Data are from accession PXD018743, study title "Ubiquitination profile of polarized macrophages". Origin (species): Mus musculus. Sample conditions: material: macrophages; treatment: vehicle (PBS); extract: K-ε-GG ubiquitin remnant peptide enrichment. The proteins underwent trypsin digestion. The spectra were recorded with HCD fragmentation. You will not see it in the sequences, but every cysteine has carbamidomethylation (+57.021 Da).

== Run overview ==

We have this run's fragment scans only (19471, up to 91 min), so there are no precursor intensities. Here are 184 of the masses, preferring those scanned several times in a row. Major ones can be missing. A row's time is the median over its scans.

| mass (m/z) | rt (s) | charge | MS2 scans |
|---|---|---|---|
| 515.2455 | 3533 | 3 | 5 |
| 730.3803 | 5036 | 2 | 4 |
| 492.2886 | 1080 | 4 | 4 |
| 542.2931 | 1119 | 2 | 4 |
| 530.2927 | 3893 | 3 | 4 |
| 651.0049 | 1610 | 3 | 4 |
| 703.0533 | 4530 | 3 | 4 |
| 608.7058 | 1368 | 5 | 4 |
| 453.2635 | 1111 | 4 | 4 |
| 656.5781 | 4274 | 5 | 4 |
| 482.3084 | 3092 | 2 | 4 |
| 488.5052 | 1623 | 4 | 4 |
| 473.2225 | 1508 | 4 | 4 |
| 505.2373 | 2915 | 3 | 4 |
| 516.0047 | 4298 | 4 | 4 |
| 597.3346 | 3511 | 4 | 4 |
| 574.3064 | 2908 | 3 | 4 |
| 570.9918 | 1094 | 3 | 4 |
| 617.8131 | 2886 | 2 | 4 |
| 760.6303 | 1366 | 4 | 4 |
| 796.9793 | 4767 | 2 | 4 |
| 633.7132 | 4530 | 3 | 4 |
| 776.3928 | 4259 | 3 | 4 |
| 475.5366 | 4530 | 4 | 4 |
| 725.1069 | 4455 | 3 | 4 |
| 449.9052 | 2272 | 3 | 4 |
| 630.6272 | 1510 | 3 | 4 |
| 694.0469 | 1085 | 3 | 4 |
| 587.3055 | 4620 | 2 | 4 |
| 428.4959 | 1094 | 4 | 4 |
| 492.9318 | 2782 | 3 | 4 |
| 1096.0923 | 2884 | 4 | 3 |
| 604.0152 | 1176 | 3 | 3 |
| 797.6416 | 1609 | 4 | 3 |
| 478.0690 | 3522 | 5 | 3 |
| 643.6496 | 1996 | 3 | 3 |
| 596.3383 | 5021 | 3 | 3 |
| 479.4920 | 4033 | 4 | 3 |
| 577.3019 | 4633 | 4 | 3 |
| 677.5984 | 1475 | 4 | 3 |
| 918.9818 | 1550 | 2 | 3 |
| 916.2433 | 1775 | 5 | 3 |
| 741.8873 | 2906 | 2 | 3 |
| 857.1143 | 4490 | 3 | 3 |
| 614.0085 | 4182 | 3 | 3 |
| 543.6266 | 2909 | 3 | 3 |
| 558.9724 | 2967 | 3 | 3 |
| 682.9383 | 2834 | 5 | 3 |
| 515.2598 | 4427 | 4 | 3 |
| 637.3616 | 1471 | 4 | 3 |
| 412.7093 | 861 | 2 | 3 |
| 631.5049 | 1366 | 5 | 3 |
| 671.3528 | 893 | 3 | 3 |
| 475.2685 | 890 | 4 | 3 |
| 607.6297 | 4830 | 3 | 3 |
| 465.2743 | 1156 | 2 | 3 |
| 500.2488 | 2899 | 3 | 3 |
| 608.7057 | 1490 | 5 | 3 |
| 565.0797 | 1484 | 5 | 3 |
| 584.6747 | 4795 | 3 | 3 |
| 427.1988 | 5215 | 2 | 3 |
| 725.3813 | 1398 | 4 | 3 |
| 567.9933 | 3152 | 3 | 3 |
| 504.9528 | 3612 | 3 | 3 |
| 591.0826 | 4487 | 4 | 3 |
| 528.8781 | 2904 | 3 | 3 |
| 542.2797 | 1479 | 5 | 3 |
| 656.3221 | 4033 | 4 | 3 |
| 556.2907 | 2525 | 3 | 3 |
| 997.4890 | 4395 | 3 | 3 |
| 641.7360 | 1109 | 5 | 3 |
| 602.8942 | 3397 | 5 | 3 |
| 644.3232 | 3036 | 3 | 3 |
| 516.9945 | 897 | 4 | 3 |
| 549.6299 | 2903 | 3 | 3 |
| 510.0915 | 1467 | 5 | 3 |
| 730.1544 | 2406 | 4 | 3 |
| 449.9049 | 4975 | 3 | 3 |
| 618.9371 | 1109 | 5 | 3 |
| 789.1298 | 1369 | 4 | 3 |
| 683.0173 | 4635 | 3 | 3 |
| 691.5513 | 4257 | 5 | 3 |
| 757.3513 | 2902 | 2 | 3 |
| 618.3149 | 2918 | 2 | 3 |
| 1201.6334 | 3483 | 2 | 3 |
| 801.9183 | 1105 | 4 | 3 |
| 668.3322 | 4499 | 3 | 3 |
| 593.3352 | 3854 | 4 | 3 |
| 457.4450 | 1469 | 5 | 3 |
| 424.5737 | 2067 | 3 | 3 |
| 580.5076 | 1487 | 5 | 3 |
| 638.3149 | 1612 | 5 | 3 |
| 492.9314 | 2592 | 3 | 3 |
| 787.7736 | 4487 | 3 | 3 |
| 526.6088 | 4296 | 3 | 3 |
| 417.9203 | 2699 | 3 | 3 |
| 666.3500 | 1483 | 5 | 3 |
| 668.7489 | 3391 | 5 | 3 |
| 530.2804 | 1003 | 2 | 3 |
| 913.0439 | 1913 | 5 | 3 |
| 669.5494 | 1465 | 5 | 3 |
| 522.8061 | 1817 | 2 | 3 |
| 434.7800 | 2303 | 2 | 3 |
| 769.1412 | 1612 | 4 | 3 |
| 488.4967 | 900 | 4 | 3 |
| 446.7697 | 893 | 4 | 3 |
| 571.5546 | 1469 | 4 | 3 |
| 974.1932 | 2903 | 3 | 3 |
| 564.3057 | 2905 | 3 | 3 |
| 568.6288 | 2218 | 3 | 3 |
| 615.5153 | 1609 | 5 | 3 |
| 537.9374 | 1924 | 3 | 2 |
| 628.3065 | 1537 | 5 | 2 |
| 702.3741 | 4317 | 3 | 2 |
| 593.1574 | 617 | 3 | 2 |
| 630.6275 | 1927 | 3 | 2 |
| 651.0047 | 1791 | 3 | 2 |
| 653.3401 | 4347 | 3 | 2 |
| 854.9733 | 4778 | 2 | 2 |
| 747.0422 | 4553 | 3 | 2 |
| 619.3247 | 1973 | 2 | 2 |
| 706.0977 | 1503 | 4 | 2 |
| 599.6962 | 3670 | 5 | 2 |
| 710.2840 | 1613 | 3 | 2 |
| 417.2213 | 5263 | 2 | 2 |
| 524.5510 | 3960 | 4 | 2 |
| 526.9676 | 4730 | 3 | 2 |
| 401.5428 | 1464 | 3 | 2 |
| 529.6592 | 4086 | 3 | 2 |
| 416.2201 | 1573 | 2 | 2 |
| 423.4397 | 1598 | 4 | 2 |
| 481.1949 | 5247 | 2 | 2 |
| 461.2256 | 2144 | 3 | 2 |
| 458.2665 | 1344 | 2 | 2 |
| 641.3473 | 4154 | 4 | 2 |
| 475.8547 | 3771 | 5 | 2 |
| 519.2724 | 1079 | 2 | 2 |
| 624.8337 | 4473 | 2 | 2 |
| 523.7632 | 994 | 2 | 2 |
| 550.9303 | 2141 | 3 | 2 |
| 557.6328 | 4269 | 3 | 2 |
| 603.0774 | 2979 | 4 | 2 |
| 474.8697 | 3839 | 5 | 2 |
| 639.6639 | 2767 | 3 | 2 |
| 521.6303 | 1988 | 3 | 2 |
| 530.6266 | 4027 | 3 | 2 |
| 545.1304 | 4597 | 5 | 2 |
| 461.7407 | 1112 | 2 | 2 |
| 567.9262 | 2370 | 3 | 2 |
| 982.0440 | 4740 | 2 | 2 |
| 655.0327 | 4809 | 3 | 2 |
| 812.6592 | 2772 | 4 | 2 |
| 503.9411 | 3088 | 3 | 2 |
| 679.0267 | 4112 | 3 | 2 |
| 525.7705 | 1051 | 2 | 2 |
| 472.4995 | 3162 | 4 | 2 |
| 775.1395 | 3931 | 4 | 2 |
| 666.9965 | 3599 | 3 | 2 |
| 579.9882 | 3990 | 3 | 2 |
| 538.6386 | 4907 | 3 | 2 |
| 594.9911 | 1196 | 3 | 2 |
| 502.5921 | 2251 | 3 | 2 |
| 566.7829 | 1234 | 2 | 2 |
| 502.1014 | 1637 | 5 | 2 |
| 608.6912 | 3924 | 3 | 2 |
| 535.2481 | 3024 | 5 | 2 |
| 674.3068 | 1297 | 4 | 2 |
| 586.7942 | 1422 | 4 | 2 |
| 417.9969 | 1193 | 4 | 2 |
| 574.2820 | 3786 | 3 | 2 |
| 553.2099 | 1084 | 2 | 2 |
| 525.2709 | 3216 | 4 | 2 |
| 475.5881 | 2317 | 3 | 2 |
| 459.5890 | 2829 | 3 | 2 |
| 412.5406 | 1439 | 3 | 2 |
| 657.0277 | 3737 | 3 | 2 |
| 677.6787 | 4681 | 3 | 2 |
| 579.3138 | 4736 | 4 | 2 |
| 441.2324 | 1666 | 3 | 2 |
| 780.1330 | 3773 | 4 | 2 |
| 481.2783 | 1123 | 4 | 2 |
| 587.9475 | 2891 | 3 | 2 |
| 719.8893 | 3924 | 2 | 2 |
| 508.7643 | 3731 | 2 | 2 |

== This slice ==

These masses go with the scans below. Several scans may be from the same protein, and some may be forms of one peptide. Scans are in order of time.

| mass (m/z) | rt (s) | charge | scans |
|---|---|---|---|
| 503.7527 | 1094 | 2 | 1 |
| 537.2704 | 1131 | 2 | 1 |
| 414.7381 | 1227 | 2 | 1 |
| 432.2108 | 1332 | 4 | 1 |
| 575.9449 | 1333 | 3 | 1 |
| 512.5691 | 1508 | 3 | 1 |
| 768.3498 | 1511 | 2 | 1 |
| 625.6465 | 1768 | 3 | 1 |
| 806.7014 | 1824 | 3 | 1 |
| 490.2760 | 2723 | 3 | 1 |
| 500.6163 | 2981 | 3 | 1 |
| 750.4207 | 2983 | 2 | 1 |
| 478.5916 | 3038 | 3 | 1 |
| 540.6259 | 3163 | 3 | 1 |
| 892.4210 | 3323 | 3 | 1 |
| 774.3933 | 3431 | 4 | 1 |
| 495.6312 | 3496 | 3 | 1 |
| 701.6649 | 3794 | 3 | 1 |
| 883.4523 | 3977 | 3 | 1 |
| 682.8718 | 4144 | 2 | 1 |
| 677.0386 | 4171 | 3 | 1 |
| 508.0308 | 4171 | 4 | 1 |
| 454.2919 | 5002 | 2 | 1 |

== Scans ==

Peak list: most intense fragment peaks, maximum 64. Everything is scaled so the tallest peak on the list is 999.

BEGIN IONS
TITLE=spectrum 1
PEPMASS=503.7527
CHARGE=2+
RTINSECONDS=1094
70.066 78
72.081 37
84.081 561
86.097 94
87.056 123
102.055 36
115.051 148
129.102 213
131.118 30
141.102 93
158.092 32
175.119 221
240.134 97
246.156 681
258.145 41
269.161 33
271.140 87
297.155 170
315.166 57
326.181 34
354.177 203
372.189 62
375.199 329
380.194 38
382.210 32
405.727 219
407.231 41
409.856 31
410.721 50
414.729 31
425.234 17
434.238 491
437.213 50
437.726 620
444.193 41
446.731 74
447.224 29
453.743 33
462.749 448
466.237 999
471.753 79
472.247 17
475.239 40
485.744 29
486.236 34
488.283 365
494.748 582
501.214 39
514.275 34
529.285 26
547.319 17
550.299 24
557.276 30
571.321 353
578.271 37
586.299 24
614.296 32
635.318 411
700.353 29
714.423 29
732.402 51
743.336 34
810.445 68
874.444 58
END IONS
Sequence: EK[+114.0429]M[+15.9949]LEAR
Match confidence: 0.99
Peaks accounted for: imm L/I = 86.097, a1 = 102.055, y1-NH3 = 158.092, y1 = 175.119, y2 = 246.156, b2-H2O = 354.177, b2 = 372.189, y3 = 375.199, parent-CH4SO 2+ = 471.753, y4 = 488.283, parent-H2O 2+ = 494.748, b3-H2O = 501.214, y5-CH4SO = 571.321, b4-H2O = 614.296, y5 = 635.318, b5-H2O = 743.336

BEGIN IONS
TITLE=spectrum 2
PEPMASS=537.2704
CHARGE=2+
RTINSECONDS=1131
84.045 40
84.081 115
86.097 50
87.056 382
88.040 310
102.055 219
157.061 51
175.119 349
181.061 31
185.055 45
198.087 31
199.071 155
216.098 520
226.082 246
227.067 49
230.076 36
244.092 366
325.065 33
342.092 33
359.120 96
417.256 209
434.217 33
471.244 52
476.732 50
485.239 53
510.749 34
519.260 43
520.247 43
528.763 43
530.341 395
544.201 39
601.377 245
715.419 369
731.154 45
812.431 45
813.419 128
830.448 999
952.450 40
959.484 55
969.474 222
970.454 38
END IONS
Sequence: NEDNALK[+114.0429]R
Match confidence: 0.99
Peaks accounted for: imm E-H2O = 84.045, imm L/I = 86.097, a1 = 87.056, imm D = 88.040, imm E = 102.055, y1 = 175.119, a2 = 216.098, b2-H2O = 226.082, b2-NH3 = 227.067, int DN = 230.076, b2 = 244.092, b3-NH3 = 342.092, b3 = 359.120, y2 = 417.256, y7-H2O 2+ = 471.244, y3 = 530.341, b5 = 544.201, y4 = 601.377, y5 = 715.419, y6-H2O = 812.431, y6-NH3 = 813.419, y6 = 830.448, y7 = 959.484

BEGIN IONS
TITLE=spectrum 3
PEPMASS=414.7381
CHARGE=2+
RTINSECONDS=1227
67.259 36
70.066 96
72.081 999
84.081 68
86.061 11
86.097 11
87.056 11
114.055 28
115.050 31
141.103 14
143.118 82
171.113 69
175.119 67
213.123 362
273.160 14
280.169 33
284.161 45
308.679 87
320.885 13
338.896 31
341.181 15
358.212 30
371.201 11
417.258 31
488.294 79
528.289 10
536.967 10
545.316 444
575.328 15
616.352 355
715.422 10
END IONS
Sequence: [+42.0106]-AVAGAK[+114.0429]R
Match confidence: 0.99
Peaks accounted for: imm V = 72.081, a1 = 86.061, b1 = 114.055, int VA-CO = 143.118, int VA = 171.113, y1 = 175.119, b2 = 213.123, y4 2+ = 273.160, b3 = 284.161, y5 2+ = 308.679, b4 = 341.181, y6 2+ = 358.212, int GAK[+114.0429] = 371.201, y2 = 417.258, y3 = 488.294, y4-NH3 = 528.289, y4 = 545.316, y5 = 616.352, y6 = 715.422

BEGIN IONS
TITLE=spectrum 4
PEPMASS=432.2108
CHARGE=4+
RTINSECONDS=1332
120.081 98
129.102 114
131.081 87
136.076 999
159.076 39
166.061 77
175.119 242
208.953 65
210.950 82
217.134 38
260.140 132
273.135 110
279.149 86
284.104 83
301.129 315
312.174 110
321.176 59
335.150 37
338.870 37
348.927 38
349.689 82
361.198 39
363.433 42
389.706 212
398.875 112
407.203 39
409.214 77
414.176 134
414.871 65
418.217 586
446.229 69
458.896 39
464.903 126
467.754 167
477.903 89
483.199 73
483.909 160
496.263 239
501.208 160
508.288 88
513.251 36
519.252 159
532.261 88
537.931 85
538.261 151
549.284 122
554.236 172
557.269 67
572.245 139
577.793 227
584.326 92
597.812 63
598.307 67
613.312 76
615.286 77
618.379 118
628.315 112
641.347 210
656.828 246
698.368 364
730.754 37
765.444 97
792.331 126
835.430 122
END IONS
Sequence: [+42.0106]-AYHSAYGVHGSK[+114.0429]HR
Match confidence: 0.99
Peaks accounted for: int SA-CO = 131.081, imm Y = 136.076, int SA = 159.076, y1 = 175.119, int YH-CO = 273.135, y6 3+ = 279.149, int YH = 301.129, y2 = 312.174, y4 2+ = 321.176, y5 2+ = 349.689, y10 3+ = 409.214, b3 = 414.176, y6 2+ = 418.217, y7 2+ = 467.754, b4-H2O = 483.199, y12 3+ = 483.909, y8 2+ = 496.263, b4 = 501.208, y13 3+ = 538.261, b5-H2O = 554.236, b5 = 572.245, y9 2+ = 577.793, y10 2+ = 613.312, y4 = 641.347, y11 2+ = 656.828, y5 = 698.368, b7 = 792.331, y6 = 835.430

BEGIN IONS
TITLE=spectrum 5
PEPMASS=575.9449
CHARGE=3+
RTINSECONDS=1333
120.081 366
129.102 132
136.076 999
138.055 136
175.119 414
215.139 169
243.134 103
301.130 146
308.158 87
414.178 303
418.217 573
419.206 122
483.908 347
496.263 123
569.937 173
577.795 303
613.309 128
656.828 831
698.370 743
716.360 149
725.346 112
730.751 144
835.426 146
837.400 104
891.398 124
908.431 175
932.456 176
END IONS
Same neutral mass as scan 4, in a different charge state and at about the same time. Recurring here: that scan's y5, y6, y6 2+, y8 2+, y9 2+, y10 2+, y11 2+ and y12 3+.
Sequence: [+42.0106]-AYHSAYGVHGSK[+114.0429]HR
Match confidence: 0.99
Peaks accounted for: imm Y = 136.076, y1 = 175.119, int YH = 301.130, b3 = 414.178, y6 2+ = 418.217, y12 3+ = 483.908, y8 2+ = 496.263, parent-H2O 3+ = 569.937, y9 2+ = 577.795, y10 2+ = 613.309, y11 2+ = 656.828, y5 = 698.370, y12-H2O 2+ = 716.360, y6 = 835.426, b8 = 891.398

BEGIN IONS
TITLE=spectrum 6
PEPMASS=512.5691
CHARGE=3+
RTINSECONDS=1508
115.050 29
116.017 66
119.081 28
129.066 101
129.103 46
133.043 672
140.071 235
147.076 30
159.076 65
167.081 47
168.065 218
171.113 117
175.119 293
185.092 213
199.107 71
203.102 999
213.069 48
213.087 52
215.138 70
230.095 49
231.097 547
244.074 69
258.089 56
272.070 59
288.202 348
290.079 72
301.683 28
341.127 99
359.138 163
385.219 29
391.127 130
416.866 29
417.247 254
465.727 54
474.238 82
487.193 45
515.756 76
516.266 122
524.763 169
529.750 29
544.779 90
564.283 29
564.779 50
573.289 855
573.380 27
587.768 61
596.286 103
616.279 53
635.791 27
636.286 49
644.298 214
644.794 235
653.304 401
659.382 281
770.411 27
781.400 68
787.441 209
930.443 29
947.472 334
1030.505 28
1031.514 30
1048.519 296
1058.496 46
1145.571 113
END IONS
Sequence: TECPTCQK[+114.0429]ELR
Match confidence: 0.99
Peaks accounted for: imm C(cam) = 133.043, int PT-CO = 171.113, y1 = 175.119, int PT = 199.107, a2 = 203.102, b2-H2O = 213.087, int CP-CO = 230.095, b2 = 231.097, int CP = 258.089, int EC-H2O = 272.070, y2 = 288.202, int EC = 290.079, int CPT-H2O = 341.127, int CPT = 359.138, y5-H2O 2+ = 385.219, b3 = 391.127, y3 = 417.247, y6-NH3 2+ = 465.727, y6 2+ = 474.238, int PTCQ = 487.193, y7-H2O 2+ = 515.756, y7 2+ = 524.763, y8-H2O 2+ = 564.283, y8-NH3 2+ = 564.779, y8 2+ = 573.289, y9-H2O 2+ = 644.298, y9-NH3 2+ = 644.794, y9 2+ = 653.304, y4 = 659.382, y5-NH3 = 770.411, y5 = 787.441, y6-NH3 = 930.443, y6 = 947.472, y7-H2O = 1030.505, y7-H2O iso1 = 1031.514, y7 = 1048.519, y8 = 1145.571

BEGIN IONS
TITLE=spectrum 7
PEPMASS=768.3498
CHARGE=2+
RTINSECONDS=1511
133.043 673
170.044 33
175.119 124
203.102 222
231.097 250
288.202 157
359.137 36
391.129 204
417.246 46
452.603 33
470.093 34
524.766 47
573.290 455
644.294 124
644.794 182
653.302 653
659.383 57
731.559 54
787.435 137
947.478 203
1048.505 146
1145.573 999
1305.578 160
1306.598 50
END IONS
The same neutral mass as scan 6, in a different charge state and at about the same time. The peaks in common include that scan's y4, y5, y6, y7, y7 2+, y8, y8 2+ and y9 2+.
Sequence: TECPTCQK[+114.0429]ELR
Match confidence: 0.99
Peaks accounted for: imm C(cam) = 133.043, y1 = 175.119, a2 = 203.102, b2 = 231.097, y2 = 288.202, int CPT = 359.137, b3 = 391.129, y3 = 417.246, y7 2+ = 524.766, y8 2+ = 573.290, y9-H2O 2+ = 644.294, y9-NH3 2+ = 644.794, y9 2+ = 653.302, y4 = 659.383, y5 = 787.435, y6 = 947.478, y7 = 1048.505, y8 = 1145.573, y9 = 1305.578

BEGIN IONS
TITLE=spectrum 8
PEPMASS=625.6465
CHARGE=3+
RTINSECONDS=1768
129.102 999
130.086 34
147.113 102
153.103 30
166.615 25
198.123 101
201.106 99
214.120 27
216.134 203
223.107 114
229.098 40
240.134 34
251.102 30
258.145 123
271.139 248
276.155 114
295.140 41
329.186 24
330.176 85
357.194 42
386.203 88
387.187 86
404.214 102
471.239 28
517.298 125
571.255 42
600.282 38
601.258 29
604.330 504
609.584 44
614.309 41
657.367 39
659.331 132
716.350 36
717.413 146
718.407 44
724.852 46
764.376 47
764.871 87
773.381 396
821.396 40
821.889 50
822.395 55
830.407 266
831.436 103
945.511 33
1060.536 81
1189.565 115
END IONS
Sequence: SK[+114.0429]PMKEDNNLSLQEK
Match confidence: 0.98
Peaks accounted for: y1-H2O = 129.102, y1-NH3 = 130.086, y1 = 147.113, int PM-CO = 201.106, b3 2+ = 214.120, int PM = 229.098, y2-H2O = 258.145, y2 = 276.155, b2 = 330.176, int PMK = 357.194, y3-H2O = 386.203, y3-NH3 = 387.187, y3 = 404.214, int K[+114.0429]PM = 471.239, y4 = 517.298, b9-NH3 2+ = 571.255, y5 = 604.330, y11 2+ = 659.331, y12-NH3 2+ = 716.350, y6 = 717.413, y12 2+ = 724.852, y13-H2O 2+ = 764.376, y13-NH3 2+ = 764.871, y13 2+ = 773.381, y9 = 1060.536, y10 = 1189.565

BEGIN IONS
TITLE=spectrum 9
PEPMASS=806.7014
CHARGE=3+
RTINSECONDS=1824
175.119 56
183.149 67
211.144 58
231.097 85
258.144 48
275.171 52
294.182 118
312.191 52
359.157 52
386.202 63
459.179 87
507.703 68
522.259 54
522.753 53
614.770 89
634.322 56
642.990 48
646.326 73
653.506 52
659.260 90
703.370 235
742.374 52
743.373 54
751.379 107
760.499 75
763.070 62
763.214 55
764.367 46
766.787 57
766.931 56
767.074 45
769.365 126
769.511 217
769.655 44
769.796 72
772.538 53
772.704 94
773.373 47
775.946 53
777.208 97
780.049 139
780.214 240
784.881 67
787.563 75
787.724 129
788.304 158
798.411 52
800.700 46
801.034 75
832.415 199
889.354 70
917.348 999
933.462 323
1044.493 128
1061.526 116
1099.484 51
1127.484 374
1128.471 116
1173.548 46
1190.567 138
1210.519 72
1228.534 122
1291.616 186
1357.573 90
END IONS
Sequence: DREEEEEPLTEQTEGK[+114.0429]EQK
Match confidence: 0.99
Peaks accounted for: int PL-CO = 183.149, int PL = 211.144, int TE = 231.097, y2-NH3 = 258.144, y2 = 275.171, int PLT-H2O = 294.182, int PLT = 312.191, int TEQ = 359.157, y3-H2O = 386.202, b7 2+ = 459.179, b8 2+ = 507.703, y8-H2O 2+ = 522.259, y8-NH3 2+ = 522.753, b10 2+ = 614.770, b5 = 659.260, y5 = 703.370, y12-H2O 2+ = 742.374, y12 2+ = 751.379, b6 = 788.304, parent-H2O 3+ = 800.700, parent-NH3 3+ = 801.034, y6 = 832.415, a7 = 889.354, b7 = 917.348, y7 = 933.462, y8-NH3 = 1044.493, y8 = 1061.526, a9 = 1099.484, b9 = 1127.484, y9-NH3 = 1173.548, y9 = 1190.567, b10-H2O = 1210.519, b10 = 1228.534, y10 = 1291.616, b11 = 1357.573

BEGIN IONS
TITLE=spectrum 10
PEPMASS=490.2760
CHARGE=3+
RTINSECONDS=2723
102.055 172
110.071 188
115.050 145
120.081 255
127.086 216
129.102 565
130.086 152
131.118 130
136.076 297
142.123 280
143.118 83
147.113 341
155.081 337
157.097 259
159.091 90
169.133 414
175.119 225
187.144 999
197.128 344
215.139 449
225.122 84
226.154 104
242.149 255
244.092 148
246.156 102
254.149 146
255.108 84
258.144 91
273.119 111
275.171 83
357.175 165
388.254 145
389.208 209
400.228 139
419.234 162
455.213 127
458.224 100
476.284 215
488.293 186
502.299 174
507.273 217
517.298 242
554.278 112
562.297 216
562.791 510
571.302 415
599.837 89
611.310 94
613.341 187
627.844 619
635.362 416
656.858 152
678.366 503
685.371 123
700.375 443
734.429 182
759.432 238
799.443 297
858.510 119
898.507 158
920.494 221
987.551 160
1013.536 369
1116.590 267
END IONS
Sequence: ITLQDVVSHSK[+114.0429]K
Match confidence: 0.99
Peaks accounted for: imm H = 110.071, y1-H2O = 129.102, y1-NH3 = 130.086, y1 = 147.113, a2 = 187.144, b2-H2O = 197.128, b2 = 215.139, int LQ = 242.149, int QD = 244.092, int LQD = 357.175, y6 2+ = 400.228, int TLQD = 458.224, y3 = 476.284, y8 2+ = 507.273, b5-NH3 = 554.278, y9-H2O 2+ = 562.297, y9-NH3 2+ = 562.791, b5 = 571.302, y4 = 613.341, y10 2+ = 627.844, y11 2+ = 678.366, y5 = 700.375, y6 = 799.443, y7 = 898.507, y8 = 1013.536

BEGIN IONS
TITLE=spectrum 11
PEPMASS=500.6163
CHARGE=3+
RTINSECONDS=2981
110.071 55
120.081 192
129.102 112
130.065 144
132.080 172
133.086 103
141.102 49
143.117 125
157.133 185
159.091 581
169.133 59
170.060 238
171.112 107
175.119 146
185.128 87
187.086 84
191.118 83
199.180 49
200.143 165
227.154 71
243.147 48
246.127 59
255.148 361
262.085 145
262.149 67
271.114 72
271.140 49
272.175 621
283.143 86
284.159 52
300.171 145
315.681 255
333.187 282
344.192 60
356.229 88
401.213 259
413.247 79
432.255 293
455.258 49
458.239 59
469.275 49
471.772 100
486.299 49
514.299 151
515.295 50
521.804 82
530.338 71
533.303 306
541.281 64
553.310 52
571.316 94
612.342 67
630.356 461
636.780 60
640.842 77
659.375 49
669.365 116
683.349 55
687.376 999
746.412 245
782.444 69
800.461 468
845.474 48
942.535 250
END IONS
Sequence: WLSAK[+114.0429]LGPTVASR
Match confidence: 0.99
Peaks accounted for: int LG-CO = 143.117, imm W = 159.091, int LG = 171.112, y1 = 175.119, y2 = 262.149, a2 = 272.175, b2 = 300.171, y6 2+ = 315.681, y3 = 333.187, y7 2+ = 344.192, int K[+114.0429]L = 356.229, int SAK[+114.0429] = 401.213, int K[+114.0429]LG = 413.247, y4 = 432.255, b4 = 458.239, int LSAK[+114.0429] = 514.299, y5-H2O = 515.295, y9 2+ = 521.804, y5 = 533.303, y6-H2O = 612.342, y6 = 630.356, y7-H2O = 669.365, b5-NH3 = 683.349, y7 = 687.376, y8-H2O = 782.444, y8 = 800.461

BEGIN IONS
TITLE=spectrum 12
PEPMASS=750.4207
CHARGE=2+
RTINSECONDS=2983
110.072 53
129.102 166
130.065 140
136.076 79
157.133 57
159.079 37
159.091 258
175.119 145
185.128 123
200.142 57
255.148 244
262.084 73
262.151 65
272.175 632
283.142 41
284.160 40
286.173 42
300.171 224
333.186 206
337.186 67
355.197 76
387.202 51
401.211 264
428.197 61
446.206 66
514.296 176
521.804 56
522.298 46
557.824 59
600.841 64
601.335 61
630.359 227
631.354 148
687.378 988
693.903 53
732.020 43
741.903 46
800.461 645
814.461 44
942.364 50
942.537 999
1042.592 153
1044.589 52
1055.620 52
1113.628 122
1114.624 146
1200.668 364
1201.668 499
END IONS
The same neutral mass as scan 11, in a different charge state and at about the same time. Recurring here: that scan's b2, y1, y2, y3, y6, y7, y8 and y9 2+.
Sequence: WLSAK[+114.0429]LGPTVASR
Match confidence: 0.99
Peaks accounted for: imm W = 159.091, y1 = 175.119, y2 = 262.151, a2 = 272.175, b2 = 300.171, y3 = 333.186, int GPTV = 355.197, b3 = 387.202, int SAK[+114.0429] = 401.211, int LSAK[+114.0429] = 514.296, y9 2+ = 521.804, y11 2+ = 600.841, y6 = 630.359, y7 = 687.378, parent-NH3 2+ = 741.903, y8 = 800.461, y9 = 1042.592, y10 = 1113.628, y10 iso1 = 1114.624, y11 = 1200.668, y11 iso1 = 1201.668

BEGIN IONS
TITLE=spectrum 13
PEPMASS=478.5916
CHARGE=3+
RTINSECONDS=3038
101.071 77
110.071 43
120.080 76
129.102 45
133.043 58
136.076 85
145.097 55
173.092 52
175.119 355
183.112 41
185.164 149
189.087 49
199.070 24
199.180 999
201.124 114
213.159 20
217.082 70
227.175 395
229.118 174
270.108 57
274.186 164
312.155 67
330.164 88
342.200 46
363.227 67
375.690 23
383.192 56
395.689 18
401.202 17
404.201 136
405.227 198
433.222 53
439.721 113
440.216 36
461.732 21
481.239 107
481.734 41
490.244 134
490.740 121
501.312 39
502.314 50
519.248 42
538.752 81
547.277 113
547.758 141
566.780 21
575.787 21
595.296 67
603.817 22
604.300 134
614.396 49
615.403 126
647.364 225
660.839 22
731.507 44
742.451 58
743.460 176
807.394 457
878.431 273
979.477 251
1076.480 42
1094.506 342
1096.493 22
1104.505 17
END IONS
Sequence: ILLDTACK[+114.0429]MVR
Match confidence: 0.99
Peaks accounted for: imm C(cam) = 133.043, int TA-CO = 145.097, int TA = 173.092, y1 = 175.119, int DT-CO = 189.087, int DT-H2O = 199.070, a2 = 199.180, int LD-CO = 201.124, int DT = 217.082, b2 = 227.175, int LD = 229.118, y2 = 274.186, int LDT-H2O = 312.155, int LDT = 330.164, int LLD = 342.200, y5-NH3 2+ = 395.689, int LDTA = 401.202, y5 2+ = 404.201, y3 = 405.227, y6 2+ = 439.721, y7-H2O 2+ = 481.239, y7-NH3 2+ = 481.734, y7 2+ = 490.244, y8-H2O 2+ = 538.752, y8 2+ = 547.758, y9-H2O 2+ = 595.296, y9 2+ = 604.300, y4 = 647.364, y10 2+ = 660.839, y5 = 807.394, y6 = 878.431, y7 = 979.477, y8 = 1094.506

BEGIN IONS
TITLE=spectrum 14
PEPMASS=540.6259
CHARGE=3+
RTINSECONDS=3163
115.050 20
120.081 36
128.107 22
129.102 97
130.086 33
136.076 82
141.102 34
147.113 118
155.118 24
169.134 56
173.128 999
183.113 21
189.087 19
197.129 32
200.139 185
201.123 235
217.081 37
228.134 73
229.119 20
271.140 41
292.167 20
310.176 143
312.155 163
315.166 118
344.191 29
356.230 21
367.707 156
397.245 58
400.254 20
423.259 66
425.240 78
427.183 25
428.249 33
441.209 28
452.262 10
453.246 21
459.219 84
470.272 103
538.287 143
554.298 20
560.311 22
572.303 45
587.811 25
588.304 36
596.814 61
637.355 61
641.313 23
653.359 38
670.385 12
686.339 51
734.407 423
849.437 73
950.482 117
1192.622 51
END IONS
Sequence: SLNIK[+114.0429]TDPVDIYK
Match confidence: 0.99
Peaks accounted for: y1-H2O = 129.102, y1-NH3 = 130.086, imm Y = 136.076, y1 = 147.113, int PV-CO = 169.134, a2 = 173.128, b2-H2O = 183.113, int TD-CO = 189.087, int PV = 197.129, int LN-CO = 200.139, b2 = 201.123, int TD = 217.081, int LN = 228.134, int DI = 229.119, y2-H2O = 292.167, y2 = 310.176, int DPV = 312.155, b3 = 315.166, int K[+114.0429]T = 344.191, int IK[+114.0429] = 356.230, y6 2+ = 367.707, a4 = 400.254, y3 = 423.259, int PVDI = 425.240, int DPVD = 427.183, b4 = 428.249, int K[+114.0429]TD-H2O = 441.209, int K[+114.0429]TD = 459.219, int NIK[+114.0429] = 470.272, y4 = 538.287, int IK[+114.0429]TD = 572.303, y9-H2O 2+ = 587.811, y9-NH3 2+ = 588.304, y9 2+ = 596.814, y5 = 637.355, y10 2+ = 653.359, b5 = 670.385, y6 = 734.407, y7 = 849.437, y8 = 950.482, y9 = 1192.622

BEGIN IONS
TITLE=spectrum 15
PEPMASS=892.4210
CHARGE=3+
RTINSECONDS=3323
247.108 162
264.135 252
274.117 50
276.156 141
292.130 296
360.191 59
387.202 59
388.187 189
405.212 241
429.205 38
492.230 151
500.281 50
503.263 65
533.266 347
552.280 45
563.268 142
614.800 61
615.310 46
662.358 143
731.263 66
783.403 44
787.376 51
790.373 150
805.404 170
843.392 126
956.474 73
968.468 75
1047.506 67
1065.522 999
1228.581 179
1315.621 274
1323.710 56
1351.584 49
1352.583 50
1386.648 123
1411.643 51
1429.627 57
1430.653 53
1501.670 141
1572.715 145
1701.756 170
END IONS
Sequence: no peptide assigned

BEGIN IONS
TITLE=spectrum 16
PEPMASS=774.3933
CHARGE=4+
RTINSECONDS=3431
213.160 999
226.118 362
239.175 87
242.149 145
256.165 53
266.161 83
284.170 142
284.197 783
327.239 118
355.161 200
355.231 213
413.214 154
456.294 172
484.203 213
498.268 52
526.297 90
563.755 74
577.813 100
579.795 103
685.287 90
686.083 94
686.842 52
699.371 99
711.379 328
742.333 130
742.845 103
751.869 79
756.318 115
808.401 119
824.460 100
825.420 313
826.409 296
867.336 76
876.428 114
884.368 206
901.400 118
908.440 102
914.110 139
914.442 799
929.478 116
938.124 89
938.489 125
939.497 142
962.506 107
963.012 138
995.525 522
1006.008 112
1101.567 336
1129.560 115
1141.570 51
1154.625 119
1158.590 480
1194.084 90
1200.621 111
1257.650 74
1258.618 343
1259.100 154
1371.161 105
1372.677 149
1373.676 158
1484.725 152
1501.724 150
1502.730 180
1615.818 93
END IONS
Sequence: VLAAPQEESNAQK[+114.0429]IEDVYGLNGQIEHK
Match confidence: 0.99
Peaks accounted for: b2 = 213.160, int PQ = 226.118, int QI = 242.149, int LAA = 256.165, y2-H2O = 266.161, y2 = 284.170, b3 = 284.197, a4 = 327.239, int PQE = 355.161, b4 = 355.231, y3 = 413.214, int PQEE = 484.203, y9 2+ = 498.268, y4 = 526.297, y10 2+ = 579.795, y12 2+ = 686.842, y6 = 711.379, y13-NH3 2+ = 742.845, y7-NH3 = 808.401, y7 = 825.420, b9-NH3 = 908.440, y23 3+ = 914.110, y8 = 938.489, y8 iso1 = 939.497, y9 = 995.525, y10-NH3 = 1141.570, y10 = 1158.590, y11 = 1257.650, y12 = 1372.677, y12 iso1 = 1373.676, y13-NH3 = 1484.725, y13 = 1501.724, y13 iso1 = 1502.730

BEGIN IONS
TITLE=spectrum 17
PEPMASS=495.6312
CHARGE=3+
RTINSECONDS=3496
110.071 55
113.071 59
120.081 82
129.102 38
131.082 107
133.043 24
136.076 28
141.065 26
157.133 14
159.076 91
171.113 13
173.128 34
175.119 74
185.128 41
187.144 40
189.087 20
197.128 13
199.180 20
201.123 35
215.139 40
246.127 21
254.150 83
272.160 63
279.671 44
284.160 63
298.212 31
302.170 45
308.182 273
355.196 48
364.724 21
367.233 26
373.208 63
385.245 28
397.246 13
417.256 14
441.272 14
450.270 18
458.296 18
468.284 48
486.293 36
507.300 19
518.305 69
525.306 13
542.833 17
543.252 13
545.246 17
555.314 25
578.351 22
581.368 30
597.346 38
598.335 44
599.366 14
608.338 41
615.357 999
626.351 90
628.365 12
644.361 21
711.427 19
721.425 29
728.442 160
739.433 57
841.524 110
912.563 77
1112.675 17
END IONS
Sequence: GTLTSLALLPTK[+114.0429]R
Match confidence: 0.95
Peaks accounted for: a2 = 131.082, b2-H2O = 141.065, int LA-CO = 157.133, b2 = 159.076, int SL-CO = 173.128, y1 = 175.119, int LA = 185.128, int TL-CO = 187.144, int TS = 189.087, int TL-H2O = 197.128, int SL = 201.123, int TL = 215.139, b3-H2O = 254.150, b3 = 272.160, int LTS-H2O = 284.160, int LAL = 298.212, int LTS = 302.170, y4 2+ = 308.182, b4-H2O = 355.196, y5 2+ = 364.724, b4 = 373.208, int SLAL = 385.245, y2 = 417.256, y3 = 518.305, b6-H2O = 555.314, y4-H2O = 597.346, y4-NH3 = 598.335, y4 = 615.357, b7-H2O = 626.351, b7 = 644.361, y5 = 728.442, b8-H2O = 739.433, y6 = 841.524, y7 = 912.563, y9 = 1112.675

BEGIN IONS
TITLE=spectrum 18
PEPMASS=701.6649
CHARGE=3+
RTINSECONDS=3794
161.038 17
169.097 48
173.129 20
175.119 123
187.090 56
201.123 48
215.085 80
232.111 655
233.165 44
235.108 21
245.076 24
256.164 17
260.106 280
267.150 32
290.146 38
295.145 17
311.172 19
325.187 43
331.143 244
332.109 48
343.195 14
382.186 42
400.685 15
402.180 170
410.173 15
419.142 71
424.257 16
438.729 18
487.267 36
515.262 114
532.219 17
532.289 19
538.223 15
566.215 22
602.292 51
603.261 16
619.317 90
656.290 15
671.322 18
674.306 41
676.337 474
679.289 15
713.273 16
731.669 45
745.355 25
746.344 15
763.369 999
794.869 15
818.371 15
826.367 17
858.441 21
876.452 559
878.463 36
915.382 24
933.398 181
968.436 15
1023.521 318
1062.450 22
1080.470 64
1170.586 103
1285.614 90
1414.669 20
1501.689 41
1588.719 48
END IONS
Sequence: CVAALSSEDFFLSGSK[+114.0429]DR
Match confidence: 0.99
Peaks accounted for: int LS-CO = 173.129, y1 = 175.119, int LS = 201.123, a2 = 232.111, int ED = 245.076, int AAL = 256.164, b2 = 260.106, int FF-CO = 267.150, y2 = 290.146, int FF = 295.145, b3 = 331.143, int SED = 332.109, int AALS = 343.195, y6 2+ = 382.186, b4 = 402.180, int DFF = 410.173, int SSED = 419.142, y7 2+ = 438.729, a5 = 487.267, b5 = 515.262, y3 = 532.289, b6 = 602.292, y4 = 619.317, b7-H2O = 671.322, y5 = 676.337, y6-H2O = 745.355, y6-NH3 = 746.344, y6 = 763.369, y13 2+ = 794.869, b8 = 818.371, y7-H2O = 858.441, y7 = 876.452, b9-H2O = 915.382, b9 = 933.398, y8 = 1023.521, b10-H2O = 1062.450, b10 = 1080.470, y9 = 1170.586, y10 = 1285.614, y11 = 1414.669, y12 = 1501.689, y13 = 1588.719

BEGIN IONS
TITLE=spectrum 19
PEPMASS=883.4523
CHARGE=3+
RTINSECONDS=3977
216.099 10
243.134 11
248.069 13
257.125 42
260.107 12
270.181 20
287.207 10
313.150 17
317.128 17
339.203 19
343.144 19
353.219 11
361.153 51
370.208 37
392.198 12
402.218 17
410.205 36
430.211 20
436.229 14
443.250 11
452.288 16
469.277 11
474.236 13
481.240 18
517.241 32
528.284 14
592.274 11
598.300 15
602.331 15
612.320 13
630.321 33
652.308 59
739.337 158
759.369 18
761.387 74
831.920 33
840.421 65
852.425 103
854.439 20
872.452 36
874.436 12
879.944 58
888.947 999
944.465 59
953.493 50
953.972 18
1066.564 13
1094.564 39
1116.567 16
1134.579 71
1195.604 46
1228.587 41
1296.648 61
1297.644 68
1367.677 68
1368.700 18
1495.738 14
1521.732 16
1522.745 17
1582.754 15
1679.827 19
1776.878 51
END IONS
Sequence: IGVCSLLEPPSQATTK[+114.0429]LSSENFR
Match confidence: 0.99
Peaks accounted for: int SQ = 216.099, int LE = 243.134, int CS = 248.069, int VC = 260.107, b3 = 270.181, int PSQ = 313.150, int GVC = 317.128, int CSL-H2O = 343.144, int CSL = 361.153, a4 = 402.218, int PPSQ = 410.205, b4 = 430.211, y3 = 436.229, int SLLE = 443.250, int CSLL = 474.236, int PPSQA = 481.240, b5 = 517.241, y9 2+ = 598.300, a6 = 602.331, b6-H2O = 612.320, b6 = 630.321, y5 = 652.308, y6 = 739.337, y14-NH3 2+ = 831.920, y14 2+ = 840.421, y7 = 852.425, b8-H2O = 854.439, b8 = 872.452, y15-H2O 2+ = 879.944, y15 2+ = 888.947, y16-H2O 2+ = 944.465, b10 = 1066.564, y8 = 1094.564, y9 = 1195.604, b22-H2O 2+ = 1228.587, y10 = 1296.648, y10 iso1 = 1297.644, y11 = 1367.677, y12 = 1495.738, y13 = 1582.754, y14 = 1679.827, y15 = 1776.878

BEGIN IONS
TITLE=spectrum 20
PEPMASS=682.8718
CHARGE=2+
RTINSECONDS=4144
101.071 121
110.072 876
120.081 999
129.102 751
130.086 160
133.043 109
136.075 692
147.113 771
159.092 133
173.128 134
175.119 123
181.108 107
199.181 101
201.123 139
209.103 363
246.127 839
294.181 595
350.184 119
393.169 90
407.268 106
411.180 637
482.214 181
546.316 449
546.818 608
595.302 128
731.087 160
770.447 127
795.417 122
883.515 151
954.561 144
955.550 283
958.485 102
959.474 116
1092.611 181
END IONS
Sequence: CIHALSLYLFK
Match confidence: 0.99
Peaks accounted for: imm H = 110.072, imm F = 120.081, y1-H2O = 129.102, y1-NH3 = 130.086, a1 = 133.043, imm Y = 136.075, y1 = 147.113, int LS-CO = 173.128, int HA-CO = 181.108, int LS = 201.123, int HA = 209.103, a2 = 246.127, y2 = 294.181, b3-H2O = 393.169, y3 = 407.268, b3 = 411.180, b4 = 482.214, y9 2+ = 546.316, y9 2+ iso1 = 546.818, b5 = 595.302, y6 = 770.447, b7 = 795.417, y7 = 883.515, y8 = 954.561, b8 = 958.485

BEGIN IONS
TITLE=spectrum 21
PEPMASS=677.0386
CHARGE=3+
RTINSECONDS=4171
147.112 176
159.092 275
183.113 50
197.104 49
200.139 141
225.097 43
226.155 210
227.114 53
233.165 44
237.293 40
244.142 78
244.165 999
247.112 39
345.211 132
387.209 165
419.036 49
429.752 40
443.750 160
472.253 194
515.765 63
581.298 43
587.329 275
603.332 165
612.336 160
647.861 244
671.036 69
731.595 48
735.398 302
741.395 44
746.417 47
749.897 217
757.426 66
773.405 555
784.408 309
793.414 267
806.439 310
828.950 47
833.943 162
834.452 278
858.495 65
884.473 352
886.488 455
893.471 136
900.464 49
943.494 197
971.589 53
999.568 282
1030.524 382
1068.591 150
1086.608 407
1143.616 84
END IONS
Sequence: SRFPVWIISHAGFSVTPK
Match confidence: 0.99
Peaks accounted for: y1 = 147.112, imm W = 159.092, int SH-CO = 197.104, int SH = 225.097, y2-H2O = 226.155, b2-NH3 = 227.114, b2 = 244.142, y2 = 244.165, y3 = 345.211, b6 2+ = 387.209, b7 2+ = 443.750, y9 2+ = 472.253, y10 2+ = 515.765, b5 = 587.329, b10-H2O 2+ = 603.332, b10 2+ = 612.336, b11 2+ = 647.861, parent-H2O 3+ = 671.036, y7 = 735.398, b13-NH3 2+ = 741.395, b13 2+ = 749.897, b6 = 773.405, b14-H2O 2+ = 784.408, b14 2+ = 793.414, y8 = 806.439, b15-H2O 2+ = 833.943, b15-H2O 2+ iso1 = 834.452, a7 = 858.495, b16-H2O 2+ = 884.473, b7 = 886.488, b16 2+ = 893.471, y9 = 943.494, b8 = 999.568, y10 = 1030.524, b9-H2O = 1068.591, b9 = 1086.608, y11 = 1143.616

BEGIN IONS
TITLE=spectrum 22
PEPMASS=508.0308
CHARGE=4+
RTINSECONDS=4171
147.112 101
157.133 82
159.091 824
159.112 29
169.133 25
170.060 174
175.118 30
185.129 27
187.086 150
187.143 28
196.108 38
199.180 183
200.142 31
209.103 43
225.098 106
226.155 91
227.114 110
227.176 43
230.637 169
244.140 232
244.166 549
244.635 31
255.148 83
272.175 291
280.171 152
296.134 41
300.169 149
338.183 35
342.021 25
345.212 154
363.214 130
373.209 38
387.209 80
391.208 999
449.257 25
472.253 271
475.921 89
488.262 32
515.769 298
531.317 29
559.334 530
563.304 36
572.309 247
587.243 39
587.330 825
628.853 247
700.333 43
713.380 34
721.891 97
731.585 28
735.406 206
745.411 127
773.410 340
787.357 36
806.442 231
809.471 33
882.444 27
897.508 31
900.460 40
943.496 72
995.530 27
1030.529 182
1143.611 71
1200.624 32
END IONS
Same neutral mass as scan 21, in a different charge state and at about the same time. Recurring here: scan 21's y3, y7, y8, y9, y9 2+, y10, y10 2+ and y11.
Sequence: SRFPVWIISHAGFSVTPK
Match confidence: 0.99
Peaks accounted for: y1 = 147.112, imm W = 159.091, b3 2+ = 196.108, int II-CO = 199.180, int HA = 209.103, int SH = 225.098, y2-H2O = 226.155, b2-NH3 = 227.114, int II = 227.176, b2 = 244.140, y2 = 244.166, b4 2+ = 244.635, int WI-CO = 272.175, int SHA = 296.134, int WI = 300.169, int ISH = 338.183, y3 = 345.212, a3 = 363.214, b6 2+ = 387.209, b3 = 391.208, y9 2+ = 472.253, b4 = 488.262, y10 2+ = 515.769, y5 = 531.317, a5 = 559.334, y11-H2O 2+ = 563.304, y11 2+ = 572.309, b5 = 587.330, y12 2+ = 628.853, y13-NH3 2+ = 713.380, y13 2+ = 721.891, y7 = 735.406, a6 = 745.411, b6 = 773.410, y8 = 806.442, y9 = 943.496, y10 = 1030.529, y11 = 1143.611

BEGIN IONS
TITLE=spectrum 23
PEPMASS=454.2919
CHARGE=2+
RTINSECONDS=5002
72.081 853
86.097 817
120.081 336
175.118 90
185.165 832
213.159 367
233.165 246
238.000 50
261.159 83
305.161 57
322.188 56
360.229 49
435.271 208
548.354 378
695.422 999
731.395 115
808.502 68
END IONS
Sequence: VLFLLFR
Match confidence: 0.99
Peaks accounted for: imm V = 72.081, imm L/I = 86.097, imm F = 120.081, y1 = 175.118, a2 = 185.165, b2 = 213.159, int LF-CO = 233.165, int LF = 261.159, y2-NH3 = 305.161, y2 = 322.188, b3 = 360.229, y3 = 435.271, y4 = 548.354, y5 = 695.422, y6 = 808.502

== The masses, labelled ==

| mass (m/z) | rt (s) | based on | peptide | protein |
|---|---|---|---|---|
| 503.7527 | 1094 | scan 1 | EK[+114.0429]M[+15.9949]LEAR | Slc7a5 |
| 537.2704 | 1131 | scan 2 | NEDNALK[+114.0429]R | Wdr81 |
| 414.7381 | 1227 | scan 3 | [+42.0106]-AVAGAK[+114.0429]R | Slc7a5 |
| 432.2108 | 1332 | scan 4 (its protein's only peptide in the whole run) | [+42.0106]-AYHSAYGVHGSK[+114.0429]HR | Yif1a (rests on one peptide) |
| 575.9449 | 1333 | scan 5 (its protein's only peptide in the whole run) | [+42.0106]-AYHSAYGVHGSK[+114.0429]HR | Yif1a (rests on one peptide) |
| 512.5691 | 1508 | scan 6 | TECPTCQK[+114.0429]ELR | Wdr81 |
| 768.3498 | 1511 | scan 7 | TECPTCQK[+114.0429]ELR | Wdr81 |
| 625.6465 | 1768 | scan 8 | SK[+114.0429]PMKEDNNLSLQEK | Iqgap1 |
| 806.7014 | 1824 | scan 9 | DREEEEEPLTEQTEGK[+114.0429]EQK | Wdr81 |
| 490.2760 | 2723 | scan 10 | ITLQDVVSHSK[+114.0429]K | Iqgap1 |
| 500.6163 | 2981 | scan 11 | WLSAK[+114.0429]LGPTVASR | Wdr81 |
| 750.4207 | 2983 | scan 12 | WLSAK[+114.0429]LGPTVASR | Wdr81 |
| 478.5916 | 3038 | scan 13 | ILLDTACK[+114.0429]MVR | Wdr81 |
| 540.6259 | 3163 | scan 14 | SLNIK[+114.0429]TDPVDIYK | Iqgap1 |
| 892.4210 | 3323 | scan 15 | unknown | - |
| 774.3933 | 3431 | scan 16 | VLAAPQEESNAQK[+114.0429]IEDVYGLNGQIEHK | Ldah |
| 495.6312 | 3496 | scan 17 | GTLTSLALLPTK[+114.0429]R | Wdr81 |
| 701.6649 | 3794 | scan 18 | CVAALSSEDFFLSGSK[+114.0429]DR | Wdr81 |
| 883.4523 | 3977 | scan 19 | IGVCSLLEPPSQATTK[+114.0429]LSSENFR | Wdr81 |
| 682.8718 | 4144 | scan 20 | CIHALSLYLFK | Iqgap1 (or a close relative) |
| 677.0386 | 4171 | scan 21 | SRFPVWIISHAGFSVTPK | Ldah |
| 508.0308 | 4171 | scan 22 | SRFPVWIISHAGFSVTPK | Ldah |
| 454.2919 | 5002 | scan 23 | VLFLLFR | Wdr81 |

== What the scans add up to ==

- Scans 1 and 3: 2 peptides of Large neutral amino acids transporter small subunit 1 (Slc7a5, Q9Z127). These scans cover residues 2-8 and 27-33 of its 512 residues.
- Scans 2, 6, 7, 9, 11, 12, 13, 17, 18, 19 and 23: 9 peptides of WD repeat-containing protein 81 (Wdr81, Q5ND34). These scans cover residues 258-264, 334-344, 1194-1236, 1590-1597, 1646-1663 and 1884-1919 of its 1934 residues.
- Scans 8, 10, 14 and 20: 4 peptides of Ras GTPase-activating-like protein IQGAP1 (Iqgap1, Q9JKF1). These scans cover residues 151-161, 925-936, 1084-1096 and 1441-1455 of its 1657 residues. 1 of the peptides could also come from a close relative.
- Scans 16, 21 and 22: 2 peptides of Lipid droplet-associated hydrolase (Ldah, Q8BVA5). These scans cover residues 73-90 and 94-120 of its 326 residues.